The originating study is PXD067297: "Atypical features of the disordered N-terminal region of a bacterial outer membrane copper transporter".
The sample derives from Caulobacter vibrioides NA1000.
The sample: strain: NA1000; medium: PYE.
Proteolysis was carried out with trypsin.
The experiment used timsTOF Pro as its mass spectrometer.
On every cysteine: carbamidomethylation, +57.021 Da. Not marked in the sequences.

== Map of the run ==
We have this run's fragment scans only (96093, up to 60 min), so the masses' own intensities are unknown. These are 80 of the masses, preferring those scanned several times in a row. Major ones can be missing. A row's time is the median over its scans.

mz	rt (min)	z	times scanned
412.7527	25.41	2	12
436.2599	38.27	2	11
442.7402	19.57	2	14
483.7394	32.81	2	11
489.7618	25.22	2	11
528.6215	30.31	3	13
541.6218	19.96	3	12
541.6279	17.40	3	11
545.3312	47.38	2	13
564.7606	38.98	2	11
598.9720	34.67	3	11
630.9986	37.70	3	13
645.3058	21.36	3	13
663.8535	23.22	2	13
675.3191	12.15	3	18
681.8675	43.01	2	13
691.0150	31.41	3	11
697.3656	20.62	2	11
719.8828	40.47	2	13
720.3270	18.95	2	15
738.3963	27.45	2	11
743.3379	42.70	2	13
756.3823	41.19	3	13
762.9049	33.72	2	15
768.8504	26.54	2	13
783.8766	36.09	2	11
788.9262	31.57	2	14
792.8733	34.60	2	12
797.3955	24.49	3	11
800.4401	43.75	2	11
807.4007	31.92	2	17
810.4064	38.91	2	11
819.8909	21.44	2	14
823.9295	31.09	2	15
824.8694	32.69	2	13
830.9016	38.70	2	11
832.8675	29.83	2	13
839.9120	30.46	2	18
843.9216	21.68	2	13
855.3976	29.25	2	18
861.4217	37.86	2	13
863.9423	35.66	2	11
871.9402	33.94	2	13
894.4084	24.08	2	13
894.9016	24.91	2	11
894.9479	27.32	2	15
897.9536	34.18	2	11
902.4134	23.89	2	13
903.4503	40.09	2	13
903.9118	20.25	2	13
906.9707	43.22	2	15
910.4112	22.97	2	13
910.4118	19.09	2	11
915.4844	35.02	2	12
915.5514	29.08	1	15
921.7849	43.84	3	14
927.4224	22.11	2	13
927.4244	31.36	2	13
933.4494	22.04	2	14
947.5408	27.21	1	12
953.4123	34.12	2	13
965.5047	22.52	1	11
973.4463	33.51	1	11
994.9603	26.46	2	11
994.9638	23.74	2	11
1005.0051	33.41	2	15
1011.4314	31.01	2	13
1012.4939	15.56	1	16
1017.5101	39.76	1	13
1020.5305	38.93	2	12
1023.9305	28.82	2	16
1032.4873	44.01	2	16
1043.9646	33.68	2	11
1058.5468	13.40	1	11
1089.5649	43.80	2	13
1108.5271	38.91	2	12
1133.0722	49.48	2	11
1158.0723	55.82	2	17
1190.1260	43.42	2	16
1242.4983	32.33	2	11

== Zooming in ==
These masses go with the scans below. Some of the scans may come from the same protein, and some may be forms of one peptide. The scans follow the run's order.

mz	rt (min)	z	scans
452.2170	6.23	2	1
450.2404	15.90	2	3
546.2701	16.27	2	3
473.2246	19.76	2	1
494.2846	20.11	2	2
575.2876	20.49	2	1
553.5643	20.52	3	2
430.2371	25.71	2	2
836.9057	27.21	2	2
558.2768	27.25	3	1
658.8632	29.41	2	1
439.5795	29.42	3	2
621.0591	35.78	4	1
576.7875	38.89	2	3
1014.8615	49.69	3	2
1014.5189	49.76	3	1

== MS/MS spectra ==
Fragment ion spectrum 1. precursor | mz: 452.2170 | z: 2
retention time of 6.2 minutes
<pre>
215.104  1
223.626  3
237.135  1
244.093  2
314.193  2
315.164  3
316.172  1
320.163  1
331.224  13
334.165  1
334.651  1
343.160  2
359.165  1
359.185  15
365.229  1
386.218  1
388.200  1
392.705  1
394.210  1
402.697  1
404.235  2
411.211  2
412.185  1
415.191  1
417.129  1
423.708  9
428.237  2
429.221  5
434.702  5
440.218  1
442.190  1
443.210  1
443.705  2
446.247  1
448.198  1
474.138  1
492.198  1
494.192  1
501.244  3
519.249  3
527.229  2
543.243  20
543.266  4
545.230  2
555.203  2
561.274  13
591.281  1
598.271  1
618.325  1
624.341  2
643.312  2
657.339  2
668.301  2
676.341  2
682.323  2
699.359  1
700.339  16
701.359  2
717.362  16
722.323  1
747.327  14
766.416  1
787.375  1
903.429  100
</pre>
Peptide candidates:
- GEGVDDRR (prob. 0.99)
Peak assignments: b3 = 244.093, y2-NH3 = 314.193, a4 = 315.164, y2 = 331.224, b4 = 343.160, y6^2 = 359.185, y7-NH3^2 = 415.191, y7^2 = 423.708, y3-H2O = 428.237, y3-NH3 = 429.221, parent-H2O^2 = 443.210, parent-NH3^2 = 443.705, y3 = 446.247, y4-H2O = 543.266, b6-H2O = 555.203, y4 = 561.274, y5-NH3 = 643.312, y6-H2O = 699.359, y6-NH3 = 700.339, y6 = 717.362, parent = 903.429

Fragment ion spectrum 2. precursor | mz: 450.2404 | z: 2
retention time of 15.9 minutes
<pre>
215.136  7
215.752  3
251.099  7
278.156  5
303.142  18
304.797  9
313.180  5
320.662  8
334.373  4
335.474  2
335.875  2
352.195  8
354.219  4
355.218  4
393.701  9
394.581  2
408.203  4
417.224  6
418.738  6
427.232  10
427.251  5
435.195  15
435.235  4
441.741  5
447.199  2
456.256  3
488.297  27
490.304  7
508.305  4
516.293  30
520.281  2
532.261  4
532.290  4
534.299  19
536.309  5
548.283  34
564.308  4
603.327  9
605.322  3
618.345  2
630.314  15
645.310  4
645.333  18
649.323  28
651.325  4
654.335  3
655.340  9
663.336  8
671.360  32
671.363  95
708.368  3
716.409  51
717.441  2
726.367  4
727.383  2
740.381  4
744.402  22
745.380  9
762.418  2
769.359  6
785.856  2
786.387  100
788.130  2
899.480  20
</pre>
Peptide candidates:
- IDYRPVH (prob. 0.99)
Peak assignments: y3 = 352.195, y6^2 = 393.701, internal YRP = 417.224, internal DYR = 435.195, y4 = 508.305, internal YRPV = 516.293, b4 = 548.283, b5 = 645.333, y5-NH3 = 654.335, y5 = 671.363, a6 = 716.409, b6-NH3 = 727.383, b6 = 744.402, y6-NH3 = 769.359, y6 = 786.387

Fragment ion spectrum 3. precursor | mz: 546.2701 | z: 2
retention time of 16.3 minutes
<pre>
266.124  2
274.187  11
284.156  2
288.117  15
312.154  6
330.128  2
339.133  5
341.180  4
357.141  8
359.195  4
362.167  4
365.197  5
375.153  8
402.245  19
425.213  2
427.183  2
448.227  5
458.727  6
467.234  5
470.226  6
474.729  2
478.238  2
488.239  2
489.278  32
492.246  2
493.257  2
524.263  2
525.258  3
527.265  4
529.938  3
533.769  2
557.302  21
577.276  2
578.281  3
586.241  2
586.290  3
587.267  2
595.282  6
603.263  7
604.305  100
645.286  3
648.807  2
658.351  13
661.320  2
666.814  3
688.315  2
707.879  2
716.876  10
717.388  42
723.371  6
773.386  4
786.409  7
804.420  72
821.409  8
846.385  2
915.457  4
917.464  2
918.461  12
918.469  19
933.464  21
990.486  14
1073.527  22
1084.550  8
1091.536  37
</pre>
Peptide candidates:
- TGESLDSGVAR (prob. 0.99)
Peak assignments: b3 = 288.117, b4-H2O = 357.141, y7^2 = 359.195, b4 = 375.153, y4 = 402.245, y9-NH3^2 = 458.727, y9^2 = 467.234, b5-H2O = 470.226, b5 = 488.239, y5 = 489.278, y6-H2O = 586.290, b6 = 603.263, y6 = 604.305, y7 = 717.388, y8-H2O = 786.409, y8 = 804.420, b9 = 846.385, y9-H2O = 915.457, y9 = 933.464, y10 = 990.486, parent = 1091.536

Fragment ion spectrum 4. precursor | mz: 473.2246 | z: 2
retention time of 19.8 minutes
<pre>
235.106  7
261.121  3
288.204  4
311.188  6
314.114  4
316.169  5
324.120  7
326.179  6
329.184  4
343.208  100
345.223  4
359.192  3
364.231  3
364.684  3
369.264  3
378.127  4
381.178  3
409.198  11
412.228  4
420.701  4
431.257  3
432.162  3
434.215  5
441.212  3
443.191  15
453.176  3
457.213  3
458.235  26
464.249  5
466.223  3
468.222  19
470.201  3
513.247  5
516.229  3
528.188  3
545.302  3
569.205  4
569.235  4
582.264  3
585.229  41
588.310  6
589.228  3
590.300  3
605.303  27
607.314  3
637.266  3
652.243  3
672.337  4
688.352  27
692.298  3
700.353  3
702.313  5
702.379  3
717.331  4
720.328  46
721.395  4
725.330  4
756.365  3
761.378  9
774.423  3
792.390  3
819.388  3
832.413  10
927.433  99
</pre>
Peptide candidates:
- QPDFDPAR (prob. 0.99)
Peak assignments: b3-NH3 = 324.120, y3-NH3 = 326.179, y3 = 343.208, internal DFD = 378.127, y7^2 = 409.198, y4-NH3 = 441.212, y4 = 458.235, b4-H2O = 470.201, b5-H2O = 585.229, y5 = 605.303, y6-H2O = 702.313, y6 = 720.328

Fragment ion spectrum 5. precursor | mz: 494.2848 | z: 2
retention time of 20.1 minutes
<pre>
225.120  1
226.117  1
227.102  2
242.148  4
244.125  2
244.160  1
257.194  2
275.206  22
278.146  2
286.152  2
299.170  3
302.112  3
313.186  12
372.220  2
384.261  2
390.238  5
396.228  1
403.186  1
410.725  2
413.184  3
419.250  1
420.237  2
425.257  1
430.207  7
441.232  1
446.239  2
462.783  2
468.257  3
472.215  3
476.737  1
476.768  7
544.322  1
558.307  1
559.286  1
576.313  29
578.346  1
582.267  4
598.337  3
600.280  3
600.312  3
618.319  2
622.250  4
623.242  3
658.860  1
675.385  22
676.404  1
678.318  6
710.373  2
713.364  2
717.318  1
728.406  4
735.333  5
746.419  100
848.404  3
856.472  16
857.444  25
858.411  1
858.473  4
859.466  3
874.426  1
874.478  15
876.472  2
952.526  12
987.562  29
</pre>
Peptide candidates:
- LQAVWDKK (prob. 0.99)
Peak assignments: b2-NH3 = 225.120, b2 = 242.148, y2 = 275.206, internal VW = 286.152, internal QAV = 299.170, internal WD = 302.112, b3 = 313.186, y3-H2O = 372.220, y3 = 390.238, internal WDK = 430.207, y4-H2O = 558.307, y4-NH3 = 559.286, y4 = 576.313, b5 = 598.337, y5 = 675.385, b6 = 713.364, y6-H2O = 728.406, y6 = 746.419, y7-H2O = 856.472, y7-NH3 = 857.444, y7 = 874.478, parent = 987.562

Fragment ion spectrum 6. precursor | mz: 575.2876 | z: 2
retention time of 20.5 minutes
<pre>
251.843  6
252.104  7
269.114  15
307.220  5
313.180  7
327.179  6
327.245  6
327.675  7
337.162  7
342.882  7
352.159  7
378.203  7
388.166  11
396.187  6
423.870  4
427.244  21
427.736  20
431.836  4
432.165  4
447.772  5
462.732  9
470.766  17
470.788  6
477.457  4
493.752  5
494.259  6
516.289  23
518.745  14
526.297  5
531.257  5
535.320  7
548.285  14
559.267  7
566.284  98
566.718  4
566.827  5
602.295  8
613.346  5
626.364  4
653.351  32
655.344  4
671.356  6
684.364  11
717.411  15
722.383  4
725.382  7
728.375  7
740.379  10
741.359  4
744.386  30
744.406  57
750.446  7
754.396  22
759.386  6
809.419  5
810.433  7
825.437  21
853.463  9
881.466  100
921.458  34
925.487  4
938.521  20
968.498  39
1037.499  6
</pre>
Compared with scan 2, the neutral mass is about 250.09 Da heavier. Recurring here: that scan's b4 and b6. Moved by the same mass, divided by the ion's charge: that scan's y3 to 602.295 (y5 here), y5 to 921.458 (y7 here), y6^2 to 518.745 (y8^2 here).
Peptide candidates:
- IDYRPVHSY (prob. 0.99)
Peak assignments: y2 = 269.114, y3-H2O = 388.166, y8^2 = 518.745, b4-NH3 = 531.257, b4 = 548.285, parent-H2O^2 = 566.284, y5 = 602.295, y6-H2O = 740.379, b6 = 744.406, b7 = 881.466, y7 = 921.458, b8 = 968.498

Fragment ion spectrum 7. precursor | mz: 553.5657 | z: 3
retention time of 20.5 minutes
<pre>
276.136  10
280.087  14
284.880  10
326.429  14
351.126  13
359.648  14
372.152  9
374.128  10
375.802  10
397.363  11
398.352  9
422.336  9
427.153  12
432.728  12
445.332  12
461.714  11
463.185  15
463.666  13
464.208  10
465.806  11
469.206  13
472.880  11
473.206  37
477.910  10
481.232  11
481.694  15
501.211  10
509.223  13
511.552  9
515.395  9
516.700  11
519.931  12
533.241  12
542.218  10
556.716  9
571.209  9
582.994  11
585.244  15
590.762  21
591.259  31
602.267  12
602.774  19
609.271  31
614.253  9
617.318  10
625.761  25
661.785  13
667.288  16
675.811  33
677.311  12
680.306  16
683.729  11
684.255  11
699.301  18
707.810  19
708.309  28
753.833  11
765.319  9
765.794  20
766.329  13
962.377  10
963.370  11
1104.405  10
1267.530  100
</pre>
Peptide candidates:
- EDFSDRNDAEWM[+15.9949]K (prob. 0.99)
Peak assignments: y2-H2O = 276.136, b3-H2O = 374.128, internal SDRN = 473.206, b9-H2O^2 = 516.700, y8^2 = 533.241, y9^2 = 590.762, y4-H2O = 591.259, y4 = 609.271, y10-NH3^2 = 625.761, y11-CH4SO^2 = 675.811, y5 = 680.306, y11-NH3^2 = 699.301, y11^2 = 707.810, y11^2 isotope = 708.309, y12^2 = 765.319, y10 = 1267.530

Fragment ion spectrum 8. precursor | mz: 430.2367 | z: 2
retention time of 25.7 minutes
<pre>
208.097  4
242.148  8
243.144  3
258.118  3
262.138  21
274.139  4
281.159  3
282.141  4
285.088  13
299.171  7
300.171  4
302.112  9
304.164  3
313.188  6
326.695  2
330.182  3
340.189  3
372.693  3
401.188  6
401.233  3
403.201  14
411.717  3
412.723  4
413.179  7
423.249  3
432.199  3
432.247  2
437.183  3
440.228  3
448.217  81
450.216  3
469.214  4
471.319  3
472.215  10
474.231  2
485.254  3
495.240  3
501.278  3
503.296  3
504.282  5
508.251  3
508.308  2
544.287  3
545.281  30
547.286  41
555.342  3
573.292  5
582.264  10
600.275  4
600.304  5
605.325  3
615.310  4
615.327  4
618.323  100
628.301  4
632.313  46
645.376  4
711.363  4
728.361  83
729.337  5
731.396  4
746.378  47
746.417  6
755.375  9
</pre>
Against scan 5, the neutral mass is about 128.10 Da lighter. Shared peaks include that scan's b2 and b3. Shifted by that mass: scan 5's y3 to 262.138 (y2 here), y4 to 448.217 (y3 here), y5 to 547.286 (y4 here), y6 to 618.323 (y5 here), y7 to 746.378 (y6 here).
Peptide candidates:
- LQAVWDK (prob. 0.98)
Peak assignments: b2 = 242.148, y2 = 262.138, internal QAV = 299.171, internal WD = 302.112, b3 = 313.188, y3 = 448.217, internal AVWD = 472.215, y4 = 547.286, y5-H2O = 600.304, y5 = 618.323, y6-H2O = 728.361, y6 = 746.378

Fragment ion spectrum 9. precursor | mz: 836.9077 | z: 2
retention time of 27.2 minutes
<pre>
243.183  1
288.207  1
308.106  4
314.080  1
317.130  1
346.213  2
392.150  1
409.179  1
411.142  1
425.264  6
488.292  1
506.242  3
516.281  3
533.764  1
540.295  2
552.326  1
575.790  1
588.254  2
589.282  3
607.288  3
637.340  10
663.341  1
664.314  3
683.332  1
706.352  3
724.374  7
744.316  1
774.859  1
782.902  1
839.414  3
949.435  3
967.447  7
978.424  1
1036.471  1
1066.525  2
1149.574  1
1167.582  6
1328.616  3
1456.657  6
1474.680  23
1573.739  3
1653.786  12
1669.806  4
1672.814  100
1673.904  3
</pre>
Peptide candidates:
- VVFCTVENSPDHIR (prob. 0.99)
Peak assignments: y2 = 288.207, b3 = 346.213, y3 = 425.264, b4 = 506.242, y9^2 = 533.764, y4 = 540.295, b5-H2O = 589.282, b5 = 607.288, y5 = 637.340, y11^2 = 664.314, b6 = 706.352, y6 = 724.374, b8 = 949.435, y8 = 967.447, b9 = 1036.471, y9 = 1066.525, y10-H2O = 1149.574, y10 = 1167.582, y12-H2O = 1456.657, y12 = 1474.680, y13 = 1573.739, parent = 1672.814

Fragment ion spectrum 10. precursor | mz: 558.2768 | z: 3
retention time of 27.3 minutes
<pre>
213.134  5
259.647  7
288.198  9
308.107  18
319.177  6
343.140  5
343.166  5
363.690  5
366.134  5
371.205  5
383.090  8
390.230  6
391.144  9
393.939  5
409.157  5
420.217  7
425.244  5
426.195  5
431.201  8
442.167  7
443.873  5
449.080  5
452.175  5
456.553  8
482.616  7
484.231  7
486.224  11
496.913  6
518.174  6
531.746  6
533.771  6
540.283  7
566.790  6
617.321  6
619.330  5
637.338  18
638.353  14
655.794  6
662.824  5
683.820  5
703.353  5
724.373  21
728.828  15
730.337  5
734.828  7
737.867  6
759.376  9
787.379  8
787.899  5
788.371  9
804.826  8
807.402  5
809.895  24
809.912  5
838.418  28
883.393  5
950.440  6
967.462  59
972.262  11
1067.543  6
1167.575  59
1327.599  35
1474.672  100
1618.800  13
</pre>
The same neutral mass as scan 9, at another charge and at about the same time. Recurring here: that scan's y2, y4, y5, y6, y8, y9^2, y10 and y12.
Peptide candidates:
- VVFCTVENSPDHIR (prob. 0.99)
Peak assignments: y3^2 = 213.134, y2 = 288.198, internal FC = 308.107, y5^2 = 319.177, internal FCT-H2O = 391.144, internal FCT = 409.157, y8^2 = 484.231, y9^2 = 533.771, y4 = 540.283, y5-H2O = 619.330, y5 = 637.338, y11-NH3^2 = 655.794, y6 = 724.373, y12-H2O^2 = 728.828, y13^2 = 787.379, y7 = 838.418, y8-NH3 = 950.440, y8 = 967.462, y10 = 1167.575, y11 = 1327.599, y12 = 1474.672

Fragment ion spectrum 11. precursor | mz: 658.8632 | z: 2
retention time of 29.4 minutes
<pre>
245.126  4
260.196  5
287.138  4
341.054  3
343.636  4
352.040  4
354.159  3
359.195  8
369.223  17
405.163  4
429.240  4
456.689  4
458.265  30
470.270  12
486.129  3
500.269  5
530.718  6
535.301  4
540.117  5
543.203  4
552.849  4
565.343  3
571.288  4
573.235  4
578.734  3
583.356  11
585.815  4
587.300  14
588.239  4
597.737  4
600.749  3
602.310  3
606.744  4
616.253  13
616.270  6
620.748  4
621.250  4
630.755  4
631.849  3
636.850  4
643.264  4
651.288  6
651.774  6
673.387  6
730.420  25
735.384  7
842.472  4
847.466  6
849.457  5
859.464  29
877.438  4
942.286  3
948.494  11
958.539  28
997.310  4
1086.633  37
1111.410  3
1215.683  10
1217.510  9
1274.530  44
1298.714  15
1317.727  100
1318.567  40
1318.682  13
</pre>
Peptide candidates:
- TEKVEFLTPPR (prob. 0.99)
Peak assignments: b3 = 359.195, y3 = 369.223, b4 = 458.265, y4 = 470.270, y9-NH3^2 = 535.301, y5-H2O = 565.343, y5 = 583.356, b5 = 587.300, y6 = 730.420, b7 = 847.466, y7 = 859.464, b8 = 948.494, y8 = 958.539, y9 = 1086.633, y10 = 1215.683

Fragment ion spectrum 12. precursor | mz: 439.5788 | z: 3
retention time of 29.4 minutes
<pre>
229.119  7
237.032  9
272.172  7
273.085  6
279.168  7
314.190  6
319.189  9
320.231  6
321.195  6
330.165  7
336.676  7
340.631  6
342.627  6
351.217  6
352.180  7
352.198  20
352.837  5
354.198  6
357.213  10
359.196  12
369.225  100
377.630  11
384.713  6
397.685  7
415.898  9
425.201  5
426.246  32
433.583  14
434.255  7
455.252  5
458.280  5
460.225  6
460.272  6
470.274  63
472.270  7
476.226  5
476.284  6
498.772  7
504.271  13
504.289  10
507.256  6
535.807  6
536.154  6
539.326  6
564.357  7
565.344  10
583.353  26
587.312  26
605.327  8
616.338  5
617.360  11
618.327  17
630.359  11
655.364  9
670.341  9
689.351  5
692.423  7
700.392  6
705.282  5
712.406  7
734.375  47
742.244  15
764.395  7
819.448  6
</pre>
Same neutral mass as scan 11, at another charge and at about the same time. Recurring here: that scan's b3, b5, y3, y4 and y5.
Peptide candidates:
- TEKVEFLTPPR (prob. 0.99)
Peak assignments: internal VE = 229.119, y2 = 272.172, y3-H2O = 351.217, y3-NH3 = 352.198, internal EKV = 357.213, b3 = 359.196, y3 = 369.225, parent-H2O^3 = 433.583, y4 = 470.274, y5-H2O = 565.344, y5 = 583.353, b5 = 587.312, y6-H2O = 712.406, b6 = 734.375

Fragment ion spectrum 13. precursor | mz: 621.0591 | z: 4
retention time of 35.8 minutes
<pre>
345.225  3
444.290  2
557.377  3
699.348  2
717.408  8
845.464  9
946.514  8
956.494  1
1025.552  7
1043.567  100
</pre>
Peptide candidates:
- IDYRPVHSYTMSDDIAYIPPK (prob. 0.60)
Peak assignments: nothing assigned

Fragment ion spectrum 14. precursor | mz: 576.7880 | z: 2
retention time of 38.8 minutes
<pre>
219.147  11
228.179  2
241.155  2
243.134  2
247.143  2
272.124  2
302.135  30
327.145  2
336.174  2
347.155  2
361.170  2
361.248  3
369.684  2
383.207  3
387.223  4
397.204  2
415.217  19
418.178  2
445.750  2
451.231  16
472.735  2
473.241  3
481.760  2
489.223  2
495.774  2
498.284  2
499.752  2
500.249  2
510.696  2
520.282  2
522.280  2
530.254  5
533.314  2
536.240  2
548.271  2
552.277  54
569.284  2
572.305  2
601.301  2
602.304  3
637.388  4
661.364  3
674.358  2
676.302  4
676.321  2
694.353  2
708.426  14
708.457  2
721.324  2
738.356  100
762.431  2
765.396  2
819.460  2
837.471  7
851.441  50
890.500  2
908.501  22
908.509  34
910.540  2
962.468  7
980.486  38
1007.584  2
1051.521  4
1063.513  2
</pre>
Peptide candidates:
- TAELWTFER (prob. 0.99)
Peak assignments: internal EL = 243.134, b3 = 302.135, y5-NH3^2 = 361.170, y5^2 = 369.684, a4 = 387.223, b4-H2O = 397.204, b4 = 415.217, y3 = 451.231, internal AELW = 500.249, y4 = 552.277, b5 = 601.301, y5-NH3 = 721.324, y5 = 738.356, y6 = 851.441, y7-H2O = 962.468, y7 = 980.486, y8 = 1051.521

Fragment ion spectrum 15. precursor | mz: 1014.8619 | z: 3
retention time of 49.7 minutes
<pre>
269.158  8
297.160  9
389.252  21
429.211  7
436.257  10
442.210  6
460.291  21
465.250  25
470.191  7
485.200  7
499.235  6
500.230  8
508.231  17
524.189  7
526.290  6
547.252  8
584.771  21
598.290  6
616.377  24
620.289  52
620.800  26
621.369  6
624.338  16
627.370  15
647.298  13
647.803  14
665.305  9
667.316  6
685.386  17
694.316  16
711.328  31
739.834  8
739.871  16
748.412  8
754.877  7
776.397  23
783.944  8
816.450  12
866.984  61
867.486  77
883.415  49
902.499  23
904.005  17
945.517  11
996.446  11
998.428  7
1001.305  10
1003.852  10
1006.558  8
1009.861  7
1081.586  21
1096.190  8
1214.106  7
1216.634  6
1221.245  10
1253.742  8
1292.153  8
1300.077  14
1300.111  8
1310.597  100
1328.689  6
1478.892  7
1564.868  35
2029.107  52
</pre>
Peptide candidates:
- QPEDAAVTAMPGAAPAPVDPVLQAEGVATLR (prob. 0.90)
Peak assignments: y3 = 389.252, y4 = 460.291, b4 = 470.191, b5-NH3 = 524.189, y6 = 616.377, y12^2 = 627.370, b7-NH3 = 694.316, b7 = 711.328, y8 = 816.450, y17^2 = 866.984, y17^2 isotope = 867.486, b9 = 883.415, y18^2 = 902.499, b10-H2O = 996.446, y21-NH3^2 = 1006.558, y12 = 1253.742, b14 = 1310.597, y15 = 1564.868, y21 = 2029.107

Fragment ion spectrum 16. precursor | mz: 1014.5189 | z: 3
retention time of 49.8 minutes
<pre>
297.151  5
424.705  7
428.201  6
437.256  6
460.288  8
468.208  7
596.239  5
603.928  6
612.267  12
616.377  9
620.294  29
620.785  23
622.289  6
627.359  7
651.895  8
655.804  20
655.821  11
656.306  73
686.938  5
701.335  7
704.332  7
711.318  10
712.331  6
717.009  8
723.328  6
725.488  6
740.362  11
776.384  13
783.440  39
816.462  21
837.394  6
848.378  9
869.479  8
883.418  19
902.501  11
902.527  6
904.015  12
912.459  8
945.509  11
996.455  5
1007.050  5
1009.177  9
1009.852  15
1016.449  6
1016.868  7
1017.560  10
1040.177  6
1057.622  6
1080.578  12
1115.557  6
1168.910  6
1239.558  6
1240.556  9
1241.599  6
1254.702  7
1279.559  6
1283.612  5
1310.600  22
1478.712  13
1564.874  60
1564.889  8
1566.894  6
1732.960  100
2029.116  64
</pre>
Compared with scan 15, the neutral mass is about 1.03 Da lighter. The peaks in common include scan 15's y4, y6, y8, y12^2, y15, y18^2 and y21.
Peptide candidates:
- [-17.0265]-QPEDAAVTAM[+15.9949]PGAAPAPVDPVLQAEGVATLR (prob. 0.90)
Peak assignments: y4 = 460.288, y6 = 616.377, y12^2 = 627.359, y8 = 816.462, b9-H2O = 848.378, y18^2 = 902.501, y15 = 1564.874, y17 = 1732.960, y21 = 2029.116

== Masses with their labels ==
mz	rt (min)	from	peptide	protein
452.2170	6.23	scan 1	GEGVDDRR	Tim44-like domain protein (A0A0H3CE89)
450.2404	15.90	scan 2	IDYRPVH	Succinate dehydrogenase flavoprotein subunit (A0A0H3CCQ9)
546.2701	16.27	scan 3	TGESLDSGVAR	Succinate dehydrogenase flavoprotein subunit (A0A0H3CCQ9)
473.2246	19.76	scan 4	QPDFDPAR	Tim44-like domain protein (A0A0H3CE89)
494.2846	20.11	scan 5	LQAVWDKK	Succinate dehydrogenase flavoprotein subunit (A0A0H3CCQ9)
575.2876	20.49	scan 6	IDYRPVHSY	Succinate dehydrogenase flavoprotein subunit (A0A0H3CCQ9)
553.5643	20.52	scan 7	EDFSDRNDAEWM[+15.9949]K	Succinate dehydrogenase flavoprotein subunit (A0A0H3CCQ9)
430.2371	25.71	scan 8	LQAVWDK	Succinate dehydrogenase flavoprotein subunit (A0A0H3CCQ9)
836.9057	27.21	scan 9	VVFCTVENSPDHIR	Chemotaxis receiver domain protein CheYIV (A0A0H3CFC3)
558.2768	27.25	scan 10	VVFCTVENSPDHIR	Chemotaxis receiver domain protein CheYIV (A0A0H3CFC3)
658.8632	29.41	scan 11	TEKVEFLTPPR	Tim44-like domain protein (A0A0H3CE89)
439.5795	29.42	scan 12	TEKVEFLTPPR	Tim44-like domain protein (A0A0H3CE89)
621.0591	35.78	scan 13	IDYRPVHSYTMSDDIAYIPPK (uncertain)	Succinate dehydrogenase flavoprotein subunit (A0A0H3CCQ9), if the peptide is right
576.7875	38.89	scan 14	TAELWTFER	Tim44-like domain protein (A0A0H3CE89)
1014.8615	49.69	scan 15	QPEDAAVTAMPGAAPAPVDPVLQAEGVATLR	Tim44-like domain protein (A0A0H3CE89)
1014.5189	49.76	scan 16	[-17.0265]-QPEDAAVTAM[+15.9949]PGAAPAPVDPVLQAEGVATLR	Tim44-like domain protein (A0A0H3CE89)

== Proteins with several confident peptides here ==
- Scans 1, 4, 11, 12, 14, 15 and 16: 5 peptides of Tim44-like domain protein (CCNA_03857, A0A0H3CE89). These scans cover residues 34-64, 67-74, 123-133 and 165-181 of its 200 residues.
- Scans 2, 3, 5, 6, 7 and 8: 6 peptides of Succinate dehydrogenase flavoprotein subunit (CCNA_03642, A0A0H3CCQ9). These scans cover residues 477-495, 544-556 and 571-579 of its 595 residues. Scan 13 may belong here too.